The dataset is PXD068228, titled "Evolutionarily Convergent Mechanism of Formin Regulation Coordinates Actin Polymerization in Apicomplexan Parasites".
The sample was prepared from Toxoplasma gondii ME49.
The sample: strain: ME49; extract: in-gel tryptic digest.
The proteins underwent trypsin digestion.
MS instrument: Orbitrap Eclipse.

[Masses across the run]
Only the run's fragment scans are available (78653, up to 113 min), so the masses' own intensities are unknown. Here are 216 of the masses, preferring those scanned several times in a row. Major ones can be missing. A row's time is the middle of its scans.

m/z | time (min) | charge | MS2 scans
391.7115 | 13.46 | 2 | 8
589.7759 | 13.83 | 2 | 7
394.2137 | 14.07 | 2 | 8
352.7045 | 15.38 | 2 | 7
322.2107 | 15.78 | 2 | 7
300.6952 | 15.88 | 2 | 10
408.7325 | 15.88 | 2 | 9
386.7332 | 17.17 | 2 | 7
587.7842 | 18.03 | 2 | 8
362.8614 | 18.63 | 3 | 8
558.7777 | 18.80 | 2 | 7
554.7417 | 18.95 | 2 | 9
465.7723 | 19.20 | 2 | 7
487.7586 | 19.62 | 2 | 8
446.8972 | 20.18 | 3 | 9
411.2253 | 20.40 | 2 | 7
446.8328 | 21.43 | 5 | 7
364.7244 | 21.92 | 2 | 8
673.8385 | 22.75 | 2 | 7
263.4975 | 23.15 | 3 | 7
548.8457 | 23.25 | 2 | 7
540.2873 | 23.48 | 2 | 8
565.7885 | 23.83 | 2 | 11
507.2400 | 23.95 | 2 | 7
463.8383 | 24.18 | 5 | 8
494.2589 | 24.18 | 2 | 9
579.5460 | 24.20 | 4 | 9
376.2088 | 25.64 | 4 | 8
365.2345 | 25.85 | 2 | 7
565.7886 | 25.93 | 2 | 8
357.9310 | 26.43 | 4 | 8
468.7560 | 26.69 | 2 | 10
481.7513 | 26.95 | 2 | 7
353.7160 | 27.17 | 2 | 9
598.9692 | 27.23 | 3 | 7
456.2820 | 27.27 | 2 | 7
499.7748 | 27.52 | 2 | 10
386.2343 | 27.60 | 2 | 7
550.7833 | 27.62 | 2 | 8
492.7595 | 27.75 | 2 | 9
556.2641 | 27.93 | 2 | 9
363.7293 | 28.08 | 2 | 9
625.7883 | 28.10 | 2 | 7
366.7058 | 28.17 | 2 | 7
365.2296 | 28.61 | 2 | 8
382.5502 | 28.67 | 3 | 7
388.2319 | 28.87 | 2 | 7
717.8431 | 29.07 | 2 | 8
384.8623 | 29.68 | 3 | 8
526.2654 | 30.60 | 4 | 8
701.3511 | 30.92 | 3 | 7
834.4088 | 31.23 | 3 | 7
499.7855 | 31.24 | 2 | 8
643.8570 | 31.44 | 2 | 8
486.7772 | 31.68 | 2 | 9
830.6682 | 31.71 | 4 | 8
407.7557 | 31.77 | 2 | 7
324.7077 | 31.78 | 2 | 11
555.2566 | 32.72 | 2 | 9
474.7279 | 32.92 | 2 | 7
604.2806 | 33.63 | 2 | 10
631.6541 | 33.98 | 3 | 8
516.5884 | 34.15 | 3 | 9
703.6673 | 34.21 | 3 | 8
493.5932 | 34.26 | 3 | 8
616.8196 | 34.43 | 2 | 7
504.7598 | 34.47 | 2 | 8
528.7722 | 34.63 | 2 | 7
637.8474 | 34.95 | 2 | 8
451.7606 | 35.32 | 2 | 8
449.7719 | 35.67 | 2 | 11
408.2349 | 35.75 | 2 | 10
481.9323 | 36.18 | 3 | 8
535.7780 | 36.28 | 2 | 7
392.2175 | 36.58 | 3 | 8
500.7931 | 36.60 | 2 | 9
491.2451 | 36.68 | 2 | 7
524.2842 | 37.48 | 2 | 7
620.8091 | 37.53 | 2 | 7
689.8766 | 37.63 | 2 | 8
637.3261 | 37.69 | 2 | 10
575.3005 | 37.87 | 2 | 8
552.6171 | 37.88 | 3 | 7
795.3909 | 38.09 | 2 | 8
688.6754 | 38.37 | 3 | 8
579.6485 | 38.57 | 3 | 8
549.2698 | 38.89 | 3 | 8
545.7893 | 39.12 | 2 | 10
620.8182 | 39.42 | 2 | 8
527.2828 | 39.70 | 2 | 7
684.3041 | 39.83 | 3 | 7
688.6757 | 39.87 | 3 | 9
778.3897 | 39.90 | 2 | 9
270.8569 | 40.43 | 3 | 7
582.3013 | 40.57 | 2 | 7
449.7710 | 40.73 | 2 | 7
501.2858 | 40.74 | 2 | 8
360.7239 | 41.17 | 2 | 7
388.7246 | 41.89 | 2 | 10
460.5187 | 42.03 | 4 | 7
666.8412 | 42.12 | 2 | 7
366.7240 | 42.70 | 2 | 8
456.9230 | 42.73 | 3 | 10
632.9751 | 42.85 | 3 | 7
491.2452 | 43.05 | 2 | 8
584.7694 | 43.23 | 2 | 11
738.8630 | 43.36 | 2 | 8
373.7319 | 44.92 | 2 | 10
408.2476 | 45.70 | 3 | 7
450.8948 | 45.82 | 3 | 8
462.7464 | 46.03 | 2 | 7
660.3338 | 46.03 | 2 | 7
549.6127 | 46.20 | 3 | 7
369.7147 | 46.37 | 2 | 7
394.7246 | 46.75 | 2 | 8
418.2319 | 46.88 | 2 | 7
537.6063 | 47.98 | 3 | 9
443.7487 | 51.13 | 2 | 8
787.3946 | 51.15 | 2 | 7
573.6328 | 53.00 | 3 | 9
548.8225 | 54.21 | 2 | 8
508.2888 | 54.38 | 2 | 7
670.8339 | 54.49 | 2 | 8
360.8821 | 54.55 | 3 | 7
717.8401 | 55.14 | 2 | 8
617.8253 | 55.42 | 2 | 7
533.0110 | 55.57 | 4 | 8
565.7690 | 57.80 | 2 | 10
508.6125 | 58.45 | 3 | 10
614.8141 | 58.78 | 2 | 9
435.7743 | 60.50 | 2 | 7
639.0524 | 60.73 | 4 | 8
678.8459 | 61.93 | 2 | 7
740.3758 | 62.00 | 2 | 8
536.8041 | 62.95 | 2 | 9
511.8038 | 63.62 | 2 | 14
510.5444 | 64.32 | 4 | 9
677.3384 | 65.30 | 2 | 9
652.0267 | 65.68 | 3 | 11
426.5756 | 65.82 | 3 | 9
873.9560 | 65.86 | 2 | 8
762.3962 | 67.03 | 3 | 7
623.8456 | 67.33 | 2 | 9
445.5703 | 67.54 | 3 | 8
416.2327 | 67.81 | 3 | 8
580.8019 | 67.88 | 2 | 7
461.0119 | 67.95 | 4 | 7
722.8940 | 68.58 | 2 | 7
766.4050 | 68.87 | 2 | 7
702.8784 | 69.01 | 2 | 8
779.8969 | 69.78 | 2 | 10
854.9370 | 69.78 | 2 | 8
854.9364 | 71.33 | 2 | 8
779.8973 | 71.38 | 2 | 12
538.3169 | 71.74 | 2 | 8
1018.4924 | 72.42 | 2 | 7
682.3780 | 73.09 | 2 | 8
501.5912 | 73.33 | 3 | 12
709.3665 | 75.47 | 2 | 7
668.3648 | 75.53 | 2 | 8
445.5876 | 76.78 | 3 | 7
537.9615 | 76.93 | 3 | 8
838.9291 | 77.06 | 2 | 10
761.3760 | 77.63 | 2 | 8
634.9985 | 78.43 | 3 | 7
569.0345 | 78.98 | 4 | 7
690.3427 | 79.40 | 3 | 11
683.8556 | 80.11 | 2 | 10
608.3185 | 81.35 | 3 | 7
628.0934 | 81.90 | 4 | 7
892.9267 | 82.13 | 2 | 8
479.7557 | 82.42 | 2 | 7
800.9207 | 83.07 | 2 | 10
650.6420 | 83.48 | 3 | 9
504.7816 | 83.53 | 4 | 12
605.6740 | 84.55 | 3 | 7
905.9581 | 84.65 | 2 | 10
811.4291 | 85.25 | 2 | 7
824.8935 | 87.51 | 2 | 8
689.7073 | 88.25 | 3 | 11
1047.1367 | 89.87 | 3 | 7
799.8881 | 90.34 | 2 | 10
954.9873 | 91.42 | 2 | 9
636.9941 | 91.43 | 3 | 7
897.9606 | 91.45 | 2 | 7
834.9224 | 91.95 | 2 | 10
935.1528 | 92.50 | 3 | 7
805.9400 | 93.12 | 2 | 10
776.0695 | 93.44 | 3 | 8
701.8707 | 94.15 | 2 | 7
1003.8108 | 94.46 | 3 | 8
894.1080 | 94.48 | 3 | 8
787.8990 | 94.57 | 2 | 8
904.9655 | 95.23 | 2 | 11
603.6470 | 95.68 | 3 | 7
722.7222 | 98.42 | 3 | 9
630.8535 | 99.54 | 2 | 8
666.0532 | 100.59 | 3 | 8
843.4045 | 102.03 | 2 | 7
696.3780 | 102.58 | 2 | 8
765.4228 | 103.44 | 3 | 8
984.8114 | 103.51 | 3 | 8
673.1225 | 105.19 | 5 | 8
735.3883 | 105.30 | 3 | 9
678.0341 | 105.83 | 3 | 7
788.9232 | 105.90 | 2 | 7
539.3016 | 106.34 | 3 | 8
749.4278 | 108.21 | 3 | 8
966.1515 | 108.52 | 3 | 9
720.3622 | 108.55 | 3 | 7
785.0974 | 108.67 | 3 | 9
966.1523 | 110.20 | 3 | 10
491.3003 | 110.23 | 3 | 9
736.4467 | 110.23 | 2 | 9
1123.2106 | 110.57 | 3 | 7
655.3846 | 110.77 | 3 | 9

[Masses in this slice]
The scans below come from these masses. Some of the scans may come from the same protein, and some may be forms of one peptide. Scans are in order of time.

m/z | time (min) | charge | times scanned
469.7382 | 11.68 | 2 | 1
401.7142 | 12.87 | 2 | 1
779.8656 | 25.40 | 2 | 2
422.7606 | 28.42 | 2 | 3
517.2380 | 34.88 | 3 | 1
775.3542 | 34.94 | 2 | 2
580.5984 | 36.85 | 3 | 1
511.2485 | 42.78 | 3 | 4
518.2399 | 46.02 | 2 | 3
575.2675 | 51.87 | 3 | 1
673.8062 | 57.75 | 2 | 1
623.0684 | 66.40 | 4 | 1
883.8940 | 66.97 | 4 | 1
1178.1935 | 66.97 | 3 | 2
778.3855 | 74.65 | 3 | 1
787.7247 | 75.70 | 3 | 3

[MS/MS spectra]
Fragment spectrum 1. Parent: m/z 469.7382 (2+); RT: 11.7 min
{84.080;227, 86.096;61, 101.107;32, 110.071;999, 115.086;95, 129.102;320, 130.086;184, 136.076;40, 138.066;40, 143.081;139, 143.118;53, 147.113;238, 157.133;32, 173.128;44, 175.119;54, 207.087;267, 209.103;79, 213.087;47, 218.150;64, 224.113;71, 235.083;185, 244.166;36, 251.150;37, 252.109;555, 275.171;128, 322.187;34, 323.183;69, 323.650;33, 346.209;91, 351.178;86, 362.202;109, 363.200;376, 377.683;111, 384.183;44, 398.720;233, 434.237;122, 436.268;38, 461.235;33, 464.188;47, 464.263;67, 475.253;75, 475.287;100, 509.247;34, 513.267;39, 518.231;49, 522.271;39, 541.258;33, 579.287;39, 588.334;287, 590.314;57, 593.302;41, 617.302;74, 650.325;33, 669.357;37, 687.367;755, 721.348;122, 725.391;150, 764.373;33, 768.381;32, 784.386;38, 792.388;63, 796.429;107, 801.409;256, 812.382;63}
Leading candidate: HNPDLSGAK 0.99
Peaks accounted for: 84.080 (imm(K-17)); 86.096 (imm(L/I)); 101.107 (imm(K)); 110.071 (imm(H)); 129.102 (y1-18); 130.086 (y1-17); 147.113 (y1); 213.087 (internal-PD); 218.150 (y2); 224.113 (a2); 235.083 (b2-17); 252.109 (b2); 275.171 (y3); 323.650 (b6-18(2+)); 362.202 (y4); 464.188 (b4); 475.287 (y5); 541.258 (internal-PDLSGA); 590.314 (y6); 669.357 (y7-18); 687.367 (y7); 784.386 (y8-17); 801.409 (y8)

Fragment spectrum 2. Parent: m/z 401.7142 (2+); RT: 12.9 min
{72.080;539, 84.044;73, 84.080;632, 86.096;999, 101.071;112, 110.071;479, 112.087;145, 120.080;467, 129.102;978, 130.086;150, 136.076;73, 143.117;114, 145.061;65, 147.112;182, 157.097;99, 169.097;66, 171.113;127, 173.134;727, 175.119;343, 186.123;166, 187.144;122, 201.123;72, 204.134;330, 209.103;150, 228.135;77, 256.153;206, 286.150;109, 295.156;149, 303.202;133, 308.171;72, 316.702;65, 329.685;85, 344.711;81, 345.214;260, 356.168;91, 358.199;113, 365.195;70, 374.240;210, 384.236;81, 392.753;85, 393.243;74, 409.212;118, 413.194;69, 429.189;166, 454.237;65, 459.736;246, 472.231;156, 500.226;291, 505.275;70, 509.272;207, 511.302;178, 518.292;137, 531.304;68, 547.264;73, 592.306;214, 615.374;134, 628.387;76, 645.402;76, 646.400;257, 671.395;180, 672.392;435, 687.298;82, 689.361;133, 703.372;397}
Leading candidate: SGFHAVGK 0.99
Peaks accounted for: 72.080 (imm(V)); 84.080 (imm(K-17)); 110.071 (imm(H)); 120.080 (imm(F)); 129.102 (y1-18); 130.086 (y1-17); 145.061 (b2); 147.112 (y1); 186.123 (y2-18); 204.134 (y2); 228.135 (internal-AVG); 256.153 (y5(2+)); 303.202 (y3); 308.171 (internal-HAV); 329.685 (y6(2+)); 358.199 (y7(2+)); 365.195 (internal-HAVG); 374.240 (y4); 413.194 (internal-GFHA); 429.189 (b4); 472.231 (a5); 500.226 (b5); 511.302 (y5)

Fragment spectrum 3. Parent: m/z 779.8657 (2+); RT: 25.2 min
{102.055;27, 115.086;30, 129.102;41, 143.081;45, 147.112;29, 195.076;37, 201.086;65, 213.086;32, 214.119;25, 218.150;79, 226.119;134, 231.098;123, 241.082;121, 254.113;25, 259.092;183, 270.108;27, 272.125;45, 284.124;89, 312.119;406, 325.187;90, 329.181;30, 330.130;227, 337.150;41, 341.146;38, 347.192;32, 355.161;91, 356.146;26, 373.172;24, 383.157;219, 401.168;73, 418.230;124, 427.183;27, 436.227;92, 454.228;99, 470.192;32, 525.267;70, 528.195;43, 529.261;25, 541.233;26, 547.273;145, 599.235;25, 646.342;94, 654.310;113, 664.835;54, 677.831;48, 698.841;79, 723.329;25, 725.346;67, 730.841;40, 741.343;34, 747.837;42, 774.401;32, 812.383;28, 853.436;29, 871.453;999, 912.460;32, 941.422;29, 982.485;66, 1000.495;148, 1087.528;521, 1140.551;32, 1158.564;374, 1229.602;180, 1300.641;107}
Leading candidate: EEAAASEPQVEAEAK 0.99
Peaks accounted for: 102.055 (a1); 115.086 (internal-AA-28); 129.102 (y1-18); 143.081 (internal-AA); 147.112 (y1); 201.086 (internal-EA); 214.119 (internal-AAA); 218.150 (y2); 226.119 (internal-PQ); 231.098 (a2); 241.082 (b2-18); 254.113 (internal-EAA-18); 259.092 (b2); 272.125 (internal-EAA); 312.119 (b3-18); 325.187 (internal-PQV); 329.181 (y3-18); 330.130 (b3); 337.150 (internal-EPQ-18); 347.192 (y3); 355.161 (internal-EPQ); 373.172 (a4); 383.157 (b4-18); 401.168 (b4); 418.230 (y4); 436.227 (y8(2+)); 454.228 (internal-EPQV); 525.267 (internal-PQVEA); 529.261 (y5-18); 547.273 (y5); 646.342 (y6); 654.310 (internal-PQVEAE); 774.401 (y7); 853.436 (y8-18); 871.453 (y8); 982.485 (y9-18); 1000.495 (y9); 1087.528 (y10); 1140.551 (y11-18); 1158.564 (y11); 1229.602 (y12); 1300.641 (y13)

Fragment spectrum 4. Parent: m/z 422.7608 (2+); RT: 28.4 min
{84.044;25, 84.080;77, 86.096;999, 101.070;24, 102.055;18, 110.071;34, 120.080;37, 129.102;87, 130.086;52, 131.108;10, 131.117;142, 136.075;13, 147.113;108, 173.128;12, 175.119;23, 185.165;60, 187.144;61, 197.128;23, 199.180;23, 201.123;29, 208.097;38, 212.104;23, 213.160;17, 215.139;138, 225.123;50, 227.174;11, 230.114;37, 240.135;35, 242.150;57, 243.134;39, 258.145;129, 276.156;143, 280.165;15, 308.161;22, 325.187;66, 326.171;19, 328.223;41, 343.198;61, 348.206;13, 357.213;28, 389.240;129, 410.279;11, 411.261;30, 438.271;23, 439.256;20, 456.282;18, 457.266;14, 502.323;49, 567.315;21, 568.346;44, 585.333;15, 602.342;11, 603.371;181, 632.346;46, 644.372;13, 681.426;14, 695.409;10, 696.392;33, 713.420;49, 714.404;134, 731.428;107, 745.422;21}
Leading candidate: IQTLIEK 0.99
Peaks accounted for: 84.044 (imm(E-18)); 84.080 (imm(K-17)); 86.096 (imm(L/I)); 101.070 (imm(Q)); 102.055 (imm(E)); 129.102 (y1-18); 130.086 (y1-17); 147.113 (y1); 187.144 (internal-TL-28); 197.128 (internal-TL-18); 199.180 (internal-LI-28); 212.104 (internal-QT-18); 215.139 (internal-TL); 225.123 (b2-17); 227.174 (internal-LI); 230.114 (internal-QT); 242.150 (b2); 243.134 (internal-IE); 258.145 (y2-18); 276.156 (y2); 325.187 (b3-18); 326.171 (b3-17); 328.223 (internal-TLI); 343.198 (b3); 357.213 (y6-18(2+)); 389.240 (y3); 438.271 (b4-18); 439.256 (b4-17); 456.282 (b4); 457.266 (internal-TLIE); 502.323 (y4); 603.371 (y5); 713.420 (y6-18); 714.404 (y6-17); 731.428 (y6)

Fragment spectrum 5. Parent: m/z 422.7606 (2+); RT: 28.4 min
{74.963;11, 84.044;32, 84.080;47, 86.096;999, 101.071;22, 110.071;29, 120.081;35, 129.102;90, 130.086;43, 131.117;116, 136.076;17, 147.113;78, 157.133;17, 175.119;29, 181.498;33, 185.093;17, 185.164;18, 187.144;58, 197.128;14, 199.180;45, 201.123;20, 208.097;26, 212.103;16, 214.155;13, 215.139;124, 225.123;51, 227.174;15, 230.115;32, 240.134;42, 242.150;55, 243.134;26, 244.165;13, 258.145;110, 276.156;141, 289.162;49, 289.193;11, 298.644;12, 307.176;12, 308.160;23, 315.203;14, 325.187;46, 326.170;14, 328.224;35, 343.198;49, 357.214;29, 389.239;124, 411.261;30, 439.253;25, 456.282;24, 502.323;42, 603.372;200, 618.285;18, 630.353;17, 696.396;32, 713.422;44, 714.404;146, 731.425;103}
The same precursor as scan 4 and at about the same time. Shared peaks include scan 4's b3, b4, y1, y2, y3, y4, y5 and y6.
Leading candidate: IQTLIEK 0.99
Peaks accounted for: 84.044 (imm(E-18)); 84.080 (imm(K-17)); 86.096 (imm(L/I)); 101.071 (imm(Q)); 129.102 (y1-18); 130.086 (y1-17); 147.113 (y1); 187.144 (internal-TL-28); 197.128 (internal-TL-18); 199.180 (internal-LI-28); 212.103 (internal-QT-18); 214.155 (a2); 215.139 (internal-TL); 225.123 (b2-17); 227.174 (internal-LI); 230.115 (internal-QT); 242.150 (b2); 243.134 (internal-IE); 258.145 (y2-18); 276.156 (y2); 315.203 (a3); 325.187 (b3-18); 326.170 (b3-17); 328.224 (internal-TLI); 343.198 (b3); 357.214 (y6-18(2+)); 389.239 (y3); 439.253 (b4-17); 456.282 (b4); 502.323 (y4); 603.372 (y5); 713.422 (y6-18); 714.404 (y6-17); 731.425 (y6)

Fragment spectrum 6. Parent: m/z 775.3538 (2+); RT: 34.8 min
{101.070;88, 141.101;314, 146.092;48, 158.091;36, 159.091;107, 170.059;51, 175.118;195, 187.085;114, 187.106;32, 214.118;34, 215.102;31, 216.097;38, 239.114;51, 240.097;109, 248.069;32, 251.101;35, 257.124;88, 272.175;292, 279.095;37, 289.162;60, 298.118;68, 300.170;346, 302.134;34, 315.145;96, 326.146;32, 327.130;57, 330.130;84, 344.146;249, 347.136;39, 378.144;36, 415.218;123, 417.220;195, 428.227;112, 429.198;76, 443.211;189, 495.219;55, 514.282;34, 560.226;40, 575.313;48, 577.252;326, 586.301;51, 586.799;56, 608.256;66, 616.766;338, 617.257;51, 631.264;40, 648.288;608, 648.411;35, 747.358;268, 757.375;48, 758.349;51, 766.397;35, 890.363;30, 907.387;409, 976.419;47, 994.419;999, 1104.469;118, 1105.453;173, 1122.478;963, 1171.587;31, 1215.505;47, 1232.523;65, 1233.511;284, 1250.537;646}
Leading candidate: LWQQSC[Carbamidomethyl]VAC[Carbamidomethyl]GANR 0.99
Peaks accounted for: 101.070 (imm(Q)); 158.091 (y1-17); 159.091 (imm(W)); 175.118 (y1); 216.097 (internal-QS); 248.069 (internal-SC[Carbamidomethyl]); 257.124 (internal-QQ); 272.175 (a2); 289.162 (y2); 300.170 (b2); 315.145 (internal-WQ); 347.136 (internal-SC[Carbamidomethyl]V); 417.220 (y4); 428.227 (b3); 560.226 (y5-17); 577.252 (y5); 616.766 (y11-18(2+)); 617.257 (y11-17(2+)); 631.264 (y6-17); 648.288 (y6); 747.358 (y7); 890.363 (y8-17); 907.387 (y8); 994.419 (y9); 1104.469 (y10-18); 1105.453 (y10-17); 1122.478 (y10); 1232.523 (y11-18); 1233.511 (y11-17); 1250.537 (y11)

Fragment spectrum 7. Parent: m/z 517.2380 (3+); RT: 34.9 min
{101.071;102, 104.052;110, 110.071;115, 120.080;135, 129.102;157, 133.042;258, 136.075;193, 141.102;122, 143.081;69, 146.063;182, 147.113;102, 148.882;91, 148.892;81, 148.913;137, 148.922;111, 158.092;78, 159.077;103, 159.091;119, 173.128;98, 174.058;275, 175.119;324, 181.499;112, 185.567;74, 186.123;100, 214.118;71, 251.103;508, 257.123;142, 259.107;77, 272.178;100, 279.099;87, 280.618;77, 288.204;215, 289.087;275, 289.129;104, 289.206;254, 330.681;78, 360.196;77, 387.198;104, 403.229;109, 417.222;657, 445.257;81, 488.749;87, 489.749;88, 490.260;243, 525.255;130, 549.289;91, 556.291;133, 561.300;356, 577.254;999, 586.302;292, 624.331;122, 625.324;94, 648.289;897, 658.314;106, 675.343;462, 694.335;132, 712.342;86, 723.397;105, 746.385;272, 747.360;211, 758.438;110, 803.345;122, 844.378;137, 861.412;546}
The same neutral mass as scan 6, in a different charge state and at about the same time. Shared peaks include scan 6's y1, y4, y5, y6 and y7.
Leading candidate: LWQQSC[Carbamidomethyl]VAC[Carbamidomethyl]GANR 0.99
Peaks accounted for: 101.071 (imm(Q)); 133.042 (imm(C(cam))); 158.092 (y1-17); 159.091 (imm(W)); 175.119 (y1); 272.178 (a2); 280.618 (y5-17(2+)); 289.129 (y5(2+)); 360.196 (y3); 417.222 (y4); 556.291 (b4); 577.254 (y5); 648.289 (y6); 747.360 (y7); 803.345 (b6)

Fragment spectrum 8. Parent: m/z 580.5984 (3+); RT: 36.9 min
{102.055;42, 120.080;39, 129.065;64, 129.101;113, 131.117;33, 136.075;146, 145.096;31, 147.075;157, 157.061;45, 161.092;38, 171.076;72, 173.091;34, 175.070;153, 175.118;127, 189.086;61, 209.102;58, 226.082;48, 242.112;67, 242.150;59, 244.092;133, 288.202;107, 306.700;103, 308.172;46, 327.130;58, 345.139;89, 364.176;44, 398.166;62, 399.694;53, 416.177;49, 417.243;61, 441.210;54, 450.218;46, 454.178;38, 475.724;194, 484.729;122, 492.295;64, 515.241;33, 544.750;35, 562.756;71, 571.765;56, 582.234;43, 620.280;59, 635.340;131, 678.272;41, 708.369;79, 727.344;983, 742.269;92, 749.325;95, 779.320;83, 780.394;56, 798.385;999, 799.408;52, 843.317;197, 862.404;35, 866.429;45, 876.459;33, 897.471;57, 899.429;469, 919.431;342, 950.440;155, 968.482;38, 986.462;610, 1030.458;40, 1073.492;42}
Leading candidate: KYITEYVTC[Carbamidomethyl]QM[Oxidation]C[Carbamidomethyl]K 0.90
Peaks accounted for: 102.055 (imm(E)); 129.101 (y1-18); 136.075 (imm(Y)); 454.178 (y3); 582.234 (y4); 635.340 (b5); 678.272 (y5-64); 742.269 (y5); 779.320 (y6-64); 780.394 (b6-18); 843.317 (y6); 897.471 (b7)

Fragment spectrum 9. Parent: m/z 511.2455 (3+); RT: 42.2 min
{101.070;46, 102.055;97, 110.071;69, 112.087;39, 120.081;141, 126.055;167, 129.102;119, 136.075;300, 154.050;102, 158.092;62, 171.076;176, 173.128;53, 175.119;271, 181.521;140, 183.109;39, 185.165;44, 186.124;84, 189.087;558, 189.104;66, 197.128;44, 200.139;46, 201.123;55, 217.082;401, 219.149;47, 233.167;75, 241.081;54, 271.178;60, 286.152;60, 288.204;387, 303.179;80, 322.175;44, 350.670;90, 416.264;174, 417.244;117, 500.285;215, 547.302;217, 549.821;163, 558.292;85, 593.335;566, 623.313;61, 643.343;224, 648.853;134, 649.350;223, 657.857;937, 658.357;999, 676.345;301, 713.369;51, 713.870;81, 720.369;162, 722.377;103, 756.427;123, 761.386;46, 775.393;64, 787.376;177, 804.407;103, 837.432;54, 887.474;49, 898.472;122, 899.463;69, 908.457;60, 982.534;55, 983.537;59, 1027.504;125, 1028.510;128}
Leading candidate: GKEYSYQEMLQR 0.99
Peaks accounted for: 101.070 (imm(Q)); 102.055 (imm(E)); 112.087 (imm(R-17)); 136.075 (imm(Y)); 158.092 (y1-17); 175.119 (y1); 186.124 (b2); 286.152 (y2-17); 303.179 (y2); 416.264 (y3); 547.302 (y4); 676.345 (y5); 787.376 (y6-17); 804.407 (y6)

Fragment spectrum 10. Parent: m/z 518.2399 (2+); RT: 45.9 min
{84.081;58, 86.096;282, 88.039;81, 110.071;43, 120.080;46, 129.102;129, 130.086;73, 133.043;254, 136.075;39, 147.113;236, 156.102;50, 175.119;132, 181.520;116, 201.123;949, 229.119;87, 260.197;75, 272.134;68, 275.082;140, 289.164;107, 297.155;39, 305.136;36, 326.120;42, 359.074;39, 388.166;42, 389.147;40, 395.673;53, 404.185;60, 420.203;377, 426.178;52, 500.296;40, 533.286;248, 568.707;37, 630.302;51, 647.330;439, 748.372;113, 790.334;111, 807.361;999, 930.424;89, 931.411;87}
Leading candidate: DIC[Carbamidomethyl]NIMNR 0.99
Peaks accounted for: 86.096 (imm(L/I)); 88.039 (a1); 133.043 (imm(C(cam))); 175.119 (y1); 201.123 (a2); 229.119 (b2); 272.134 (y2-17); 275.082 (internal-C[Carbamidomethyl]N); 289.164 (y2); 388.166 (internal-IC[Carbamidomethyl]N); 389.147 (b3); 395.673 (y6-17(2+)); 404.185 (y6(2+)); 420.203 (y3); 533.286 (y4); 630.302 (y5-17); 647.330 (y5); 790.334 (y6-17); 807.361 (y6)

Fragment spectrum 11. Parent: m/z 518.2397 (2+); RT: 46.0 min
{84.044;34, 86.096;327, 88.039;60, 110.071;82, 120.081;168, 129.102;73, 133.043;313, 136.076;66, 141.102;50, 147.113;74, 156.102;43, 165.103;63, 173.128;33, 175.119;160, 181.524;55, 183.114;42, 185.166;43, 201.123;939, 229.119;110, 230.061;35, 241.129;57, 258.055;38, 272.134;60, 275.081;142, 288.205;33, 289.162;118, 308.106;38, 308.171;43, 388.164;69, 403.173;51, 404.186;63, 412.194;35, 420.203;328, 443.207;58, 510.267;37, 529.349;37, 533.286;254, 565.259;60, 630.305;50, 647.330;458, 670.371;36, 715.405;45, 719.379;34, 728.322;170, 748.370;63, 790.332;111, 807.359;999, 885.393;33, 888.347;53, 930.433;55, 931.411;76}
Same precursor as scan 10 and at about the same time. The peaks in common include that scan's b2, y1, y2, y3, y4, y5, y6 and y6(2+).
Leading candidate: DIC[Carbamidomethyl]NIMNR 0.99
Peaks accounted for: 86.096 (imm(L/I)); 88.039 (a1); 133.043 (imm(C(cam))); 175.119 (y1); 201.123 (a2); 229.119 (b2); 272.134 (y2-17); 275.081 (internal-C[Carbamidomethyl]N); 289.162 (y2); 388.164 (internal-IC[Carbamidomethyl]N); 403.173 (y3-17); 404.186 (y6(2+)); 420.203 (y3); 533.286 (y4); 630.305 (y5-17); 647.330 (y5); 790.332 (y6-17); 807.359 (y6)

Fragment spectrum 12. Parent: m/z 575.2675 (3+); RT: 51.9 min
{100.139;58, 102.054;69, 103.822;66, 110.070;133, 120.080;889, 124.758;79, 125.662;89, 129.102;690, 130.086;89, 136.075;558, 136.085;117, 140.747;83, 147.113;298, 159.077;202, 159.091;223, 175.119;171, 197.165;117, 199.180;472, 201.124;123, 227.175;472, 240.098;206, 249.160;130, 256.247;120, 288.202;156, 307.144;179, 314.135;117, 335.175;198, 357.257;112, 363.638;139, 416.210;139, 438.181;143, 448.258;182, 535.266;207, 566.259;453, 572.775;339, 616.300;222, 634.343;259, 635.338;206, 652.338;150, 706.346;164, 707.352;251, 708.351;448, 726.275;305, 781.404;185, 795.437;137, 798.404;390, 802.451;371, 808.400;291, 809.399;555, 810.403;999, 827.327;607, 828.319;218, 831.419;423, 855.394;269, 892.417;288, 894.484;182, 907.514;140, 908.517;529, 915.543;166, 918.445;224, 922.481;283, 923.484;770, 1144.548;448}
Compared with scan 8, the neutral mass is about 15.99 Da lighter. Shared peaks include that scan's b5. Shifted by that mass: scan 8's y3 to 438.181, y5 to 726.275, y6 to 827.327.
Leading candidate: KYITEYVTC[Carbamidomethyl]QMC[Carbamidomethyl]K 0.99
Peaks accounted for: 102.054 (imm(E)); 129.102 (y1-18); 130.086 (y1-17); 136.075 (imm(Y)); 147.113 (y1); 307.144 (y2); 363.638 (y5(2+)); 438.181 (y3); 635.338 (b5); 726.275 (y5); 798.404 (b6); 827.327 (y6)

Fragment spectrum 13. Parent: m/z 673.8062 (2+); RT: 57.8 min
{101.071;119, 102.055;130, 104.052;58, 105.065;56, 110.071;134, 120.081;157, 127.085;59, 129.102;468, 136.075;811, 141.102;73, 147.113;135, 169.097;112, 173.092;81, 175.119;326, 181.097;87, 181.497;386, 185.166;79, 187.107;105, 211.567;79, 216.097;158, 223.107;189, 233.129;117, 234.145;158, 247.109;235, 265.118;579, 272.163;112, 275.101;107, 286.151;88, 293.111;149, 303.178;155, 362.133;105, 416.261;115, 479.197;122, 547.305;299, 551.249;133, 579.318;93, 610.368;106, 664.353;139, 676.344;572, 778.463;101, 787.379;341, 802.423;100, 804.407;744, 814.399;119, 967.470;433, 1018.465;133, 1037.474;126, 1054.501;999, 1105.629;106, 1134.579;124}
Relative to scan 9, this peptide measures about 185.12 Da lighter. Shared peaks include that scan's y1, y2, y3, y4, y5 and y6.
Leading candidate: EYSYQEMLQR 0.99
Peaks accounted for: 101.071 (imm(Q)); 102.055 (a1); 104.052 (imm(M)); 136.075 (imm(Y)); 175.119 (y1); 265.118 (a2); 275.101 (b2-18); 286.151 (y2-17); 293.111 (b2); 303.178 (y2); 362.133 (b3-18); 416.261 (y3); 547.305 (y4); 676.344 (y5); 787.379 (y6-17); 804.407 (y6); 967.470 (y7); 1037.474 (y8-17); 1054.501 (y8)

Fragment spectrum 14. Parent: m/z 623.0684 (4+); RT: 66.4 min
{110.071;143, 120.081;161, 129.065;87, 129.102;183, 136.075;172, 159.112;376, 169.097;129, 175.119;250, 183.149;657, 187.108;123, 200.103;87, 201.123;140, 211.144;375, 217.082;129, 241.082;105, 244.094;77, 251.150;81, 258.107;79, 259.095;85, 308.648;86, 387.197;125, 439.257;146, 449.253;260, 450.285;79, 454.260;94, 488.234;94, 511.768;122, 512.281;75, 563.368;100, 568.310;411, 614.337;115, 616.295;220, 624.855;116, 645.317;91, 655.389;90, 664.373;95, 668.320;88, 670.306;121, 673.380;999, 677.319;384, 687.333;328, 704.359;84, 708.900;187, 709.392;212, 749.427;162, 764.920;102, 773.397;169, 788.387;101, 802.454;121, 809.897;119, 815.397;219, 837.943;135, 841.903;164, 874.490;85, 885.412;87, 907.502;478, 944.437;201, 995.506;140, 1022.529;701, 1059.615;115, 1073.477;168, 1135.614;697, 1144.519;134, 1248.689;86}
Leading candidate: KETEQAQEEAPIIDGTGELFKR 0.99
Peaks accounted for: 120.081 (imm(F)); 169.097 (internal-AP); 175.119 (y1); 183.149 (internal-PI-28); 200.103 (internal-QA); 211.144 (internal-PI); 241.082 (internal-EE-18); 258.107 (internal-EQ); 259.095 (internal-EE); 308.648 (b5(2+)); 439.257 (internal-PIID); 449.253 (y12(3+)); 450.285 (y3); 454.260 (y8(2+)); 488.234 (b4); 511.768 (y9(2+)); 563.368 (y4); 568.310 (y10(2+)); 616.295 (b5); 624.855 (y11(2+)); 664.373 (y12-18(2+)); 670.306 (b6-17); 673.380 (y12(2+)); 687.333 (b6); 708.900 (y13(2+)); 749.427 (y6); 815.397 (b7); 837.943 (y15(2+)); 907.502 (y8); 944.437 (b8); 1022.529 (y9); 1073.477 (b9); 1135.614 (y10); 1144.519 (b10); 1248.689 (y11)

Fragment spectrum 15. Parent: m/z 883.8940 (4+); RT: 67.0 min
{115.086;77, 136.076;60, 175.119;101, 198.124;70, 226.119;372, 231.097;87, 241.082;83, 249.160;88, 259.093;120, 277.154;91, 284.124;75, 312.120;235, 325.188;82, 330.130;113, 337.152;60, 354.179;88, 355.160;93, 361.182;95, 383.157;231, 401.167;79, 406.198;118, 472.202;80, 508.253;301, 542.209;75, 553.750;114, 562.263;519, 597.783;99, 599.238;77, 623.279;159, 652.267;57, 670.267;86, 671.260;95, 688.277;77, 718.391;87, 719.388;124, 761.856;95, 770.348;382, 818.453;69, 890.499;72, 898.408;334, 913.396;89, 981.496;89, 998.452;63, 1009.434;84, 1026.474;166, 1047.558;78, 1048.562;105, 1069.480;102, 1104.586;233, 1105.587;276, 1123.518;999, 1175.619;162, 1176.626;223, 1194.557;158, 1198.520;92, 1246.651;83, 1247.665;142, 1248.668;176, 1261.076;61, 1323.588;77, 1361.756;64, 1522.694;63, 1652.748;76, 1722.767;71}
Compared with scan 3, the neutral mass is about 1973.83 Da heavier. Recurring here: scan 3's b2, b3 and b4.
Leading candidate: EEAAASEPQVEAEAKQPEGEEEAPQQFDFGER 0.99
Peaks accounted for: 175.119 (y1); 198.124 (internal-PQ-28); 226.119 (internal-PQ); 231.097 (a2); 241.082 (b2-18); 259.093 (b2); 284.124 (internal-PEG); 312.120 (b3-18); 325.188 (internal-PQV); 330.130 (b3); 337.152 (internal-EPQ-18); 354.179 (internal-PQQ); 355.160 (internal-EPQ); 361.182 (y3); 383.157 (b4-18); 401.167 (b4); 472.202 (b5); 508.253 (y4); 542.209 (internal-PEGEE); 553.750 (y9-17(2+)); 562.263 (y9(2+)); 597.783 (y10(2+)); 623.279 (y5); 670.267 (b7-18); 688.277 (b7); 761.856 (b15-18(2+)); 770.348 (y6); 898.408 (y7); 913.396 (b9); 1009.434 (y8-17); 1026.474 (y8); 1123.518 (y9); 1194.557 (y10); 1323.588 (y11); 1522.694 (b15-18)

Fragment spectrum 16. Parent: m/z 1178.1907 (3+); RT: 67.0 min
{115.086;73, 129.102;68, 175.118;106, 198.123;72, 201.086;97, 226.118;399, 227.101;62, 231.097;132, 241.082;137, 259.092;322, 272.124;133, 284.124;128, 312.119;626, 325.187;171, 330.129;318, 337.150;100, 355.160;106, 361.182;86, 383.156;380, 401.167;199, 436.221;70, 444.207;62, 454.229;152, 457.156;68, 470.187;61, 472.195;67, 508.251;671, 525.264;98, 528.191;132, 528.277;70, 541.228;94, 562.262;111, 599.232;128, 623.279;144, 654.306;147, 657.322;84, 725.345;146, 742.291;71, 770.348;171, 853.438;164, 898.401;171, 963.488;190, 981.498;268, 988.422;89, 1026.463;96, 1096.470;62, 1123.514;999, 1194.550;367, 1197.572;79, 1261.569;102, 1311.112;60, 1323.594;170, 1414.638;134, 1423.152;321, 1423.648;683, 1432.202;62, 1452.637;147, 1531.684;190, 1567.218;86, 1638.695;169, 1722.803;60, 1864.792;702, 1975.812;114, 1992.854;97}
The same neutral mass as scan 15, in a different charge state and at about the same time. Recurring here: that scan's y5, y6, y7, y8, y9, y9(2+), y10 and y11.
Leading candidate: EEAAASEPQVEAEAKQPEGEEEAPQQFDFGER 0.99
Peaks accounted for: 175.118 (y1); 198.123 (internal-PQ-28); 201.086 (internal-EA); 226.118 (internal-PQ); 227.101 (internal-EP); 231.097 (a2); 241.082 (b2-18); 259.092 (b2); 272.124 (internal-EAA); 284.124 (internal-PEG); 312.119 (b3-18); 325.187 (internal-PQV); 330.129 (b3); 337.150 (internal-EPQ-18); 355.160 (internal-EPQ); 361.182 (y3); 383.156 (b4-18); 401.167 (b4); 454.229 (internal-EPQV); 508.251 (y4); 525.264 (internal-PQVEA); 541.228 (b6-18); 562.262 (y9(2+)); 623.279 (y5); 654.306 (internal-PQVEAE); 770.348 (y6); 898.401 (y7); 988.422 (y17-17(2+)); 1026.463 (y8); 1123.514 (y9); 1194.550 (y10); 1323.594 (y11); 1414.638 (y25-17(2+)); 1423.152 (y25(2+)); 1423.648 (y25(2+) 13C); 1452.637 (y12); 1638.695 (y14); 1864.792 (y16); 1975.812 (y17-17); 1992.854 (y17)

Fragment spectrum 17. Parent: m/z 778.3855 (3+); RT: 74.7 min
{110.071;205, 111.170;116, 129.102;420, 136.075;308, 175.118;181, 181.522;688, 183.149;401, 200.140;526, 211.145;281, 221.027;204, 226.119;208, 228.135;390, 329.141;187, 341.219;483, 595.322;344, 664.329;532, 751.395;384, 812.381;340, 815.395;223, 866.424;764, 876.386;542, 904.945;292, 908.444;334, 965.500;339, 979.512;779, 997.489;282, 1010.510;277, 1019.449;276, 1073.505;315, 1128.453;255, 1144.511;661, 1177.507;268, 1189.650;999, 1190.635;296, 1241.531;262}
Compared with scan 14, this peptide measures about 156.11 Da lighter. Shared peaks include that scan's b7 and b10. Moved by the same mass, divided by the ion's charge: scan 14's y8 to 751.395 (y7 here), y9 to 866.424 (y8 here), y10 to 979.512 (y9 here), y12(2+) to 595.322 (y11(2+) here).
Leading candidate: KETEQAQEEAPIIDGTGELFK 0.90
Peaks accounted for: 129.102 (y1-18); 595.322 (y11(2+)); 751.395 (y7); 815.395 (b7); 866.424 (y8); 979.512 (y9); 1144.511 (b10); 1189.650 (y11)

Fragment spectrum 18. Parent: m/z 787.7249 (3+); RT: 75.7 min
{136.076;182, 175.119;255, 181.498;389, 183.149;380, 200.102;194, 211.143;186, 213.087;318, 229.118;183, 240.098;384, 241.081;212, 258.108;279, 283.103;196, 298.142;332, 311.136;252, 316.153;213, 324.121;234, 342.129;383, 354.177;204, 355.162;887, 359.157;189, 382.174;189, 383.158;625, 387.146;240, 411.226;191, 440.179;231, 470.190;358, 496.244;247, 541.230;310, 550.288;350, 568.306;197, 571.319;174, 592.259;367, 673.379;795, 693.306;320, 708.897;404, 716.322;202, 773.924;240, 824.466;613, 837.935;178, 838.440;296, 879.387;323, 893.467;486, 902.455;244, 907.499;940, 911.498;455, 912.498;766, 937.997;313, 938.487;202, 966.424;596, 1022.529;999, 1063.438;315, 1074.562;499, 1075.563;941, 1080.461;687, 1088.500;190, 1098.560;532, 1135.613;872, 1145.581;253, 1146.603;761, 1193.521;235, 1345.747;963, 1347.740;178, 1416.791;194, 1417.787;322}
Compared with scan 14, this peptide measures about 128.09 Da lighter. Recurring here: scan 14's y1, y8, y9, y10, y10(2+), y12(2+), y13(2+) and y15(2+).
Leading candidate: ETEQAQEEAPIIDGTGELFKR 0.90
Peaks accounted for: 175.119 (y1); 213.087 (b2-18); 298.142 (internal-EAP); 342.129 (b3-18); 359.157 (internal-TEQ); 411.226 (internal-EAPI); 470.190 (b4-18); 541.230 (b5-18); 568.306 (y10(2+)); 673.379 (y12(2+)); 708.897 (y13(2+)); 837.935 (y15(2+)); 838.440 (y15(2+) 13C); 907.499 (y8); 1022.529 (y9); 1135.613 (y10); 1345.747 (y12); 1416.791 (y13); 1417.787 (y13 13C)

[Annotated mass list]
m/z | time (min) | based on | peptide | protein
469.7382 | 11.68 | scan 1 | HNPDLSGAK | Eukaryotic initiation factor-2 beta, putative (A0A125YH36)
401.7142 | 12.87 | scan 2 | SGFHAVGK | Eukaryotic initiation factor-2 beta, putative (A0A125YH36)
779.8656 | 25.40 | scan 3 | EEAAASEPQVEAEAK | Eukaryotic initiation factor-2 beta, putative (A0A125YH36)
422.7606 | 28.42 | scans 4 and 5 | IQTLIEK | Eukaryotic initiation factor-2 beta, putative (A0A125YH36)
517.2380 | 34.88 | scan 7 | LWQQSC[Carbamidomethyl]VAC[Carbamidomethyl]GANR | Eukaryotic initiation factor-2 beta, putative (A0A125YH36)
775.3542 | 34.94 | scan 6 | LWQQSC[Carbamidomethyl]VAC[Carbamidomethyl]GANR | Eukaryotic initiation factor-2 beta, putative (A0A125YH36)
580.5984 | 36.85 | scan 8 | KYITEYVTC[Carbamidomethyl]QM[Oxidation]C[Carbamidomethyl]K | Eukaryotic initiation factor-2 beta, putative (A0A125YH36)
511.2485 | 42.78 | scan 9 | GKEYSYQEMLQR | Eukaryotic initiation factor-2 beta, putative (A0A125YH36)
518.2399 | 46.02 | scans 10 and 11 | DIC[Carbamidomethyl]NIMNR | Eukaryotic initiation factor-2 beta, putative (A0A125YH36)
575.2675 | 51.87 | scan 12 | KYITEYVTC[Carbamidomethyl]QMC[Carbamidomethyl]K | Eukaryotic initiation factor-2 beta, putative (A0A125YH36)
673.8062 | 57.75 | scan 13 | EYSYQEMLQR | Eukaryotic initiation factor-2 beta, putative (A0A125YH36)
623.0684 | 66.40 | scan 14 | KETEQAQEEAPIIDGTGELFKR | Eukaryotic initiation factor-2 beta, putative (A0A125YH36)
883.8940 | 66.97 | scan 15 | EEAAASEPQVEAEAKQPEGEEEAPQQFDFGER | Eukaryotic initiation factor-2 beta, putative (A0A125YH36)
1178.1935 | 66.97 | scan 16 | EEAAASEPQVEAEAKQPEGEEEAPQQFDFGER | Eukaryotic initiation factor-2 beta, putative (A0A125YH36)
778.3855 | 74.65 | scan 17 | KETEQAQEEAPIIDGTGELFK | Eukaryotic initiation factor-2 beta, putative (A0A125YH36)
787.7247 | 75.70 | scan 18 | ETEQAQEEAPIIDGTGELFKR | Eukaryotic initiation factor-2 beta, putative (A0A125YH36)

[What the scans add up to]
- Scans 1, 2, 3, 4, 5, 6, 7, 8, 9, 10, 11, 12, 13, 14, 15, 16, 17 and 18: 13 peptides of Eukaryotic initiation factor-2 beta, putative (TGME49_235540, A0A125YH36). These scans cover residues 8-39, 48-97, 121-128, 170-182, 196-208 and 215-222 of its 231 residues.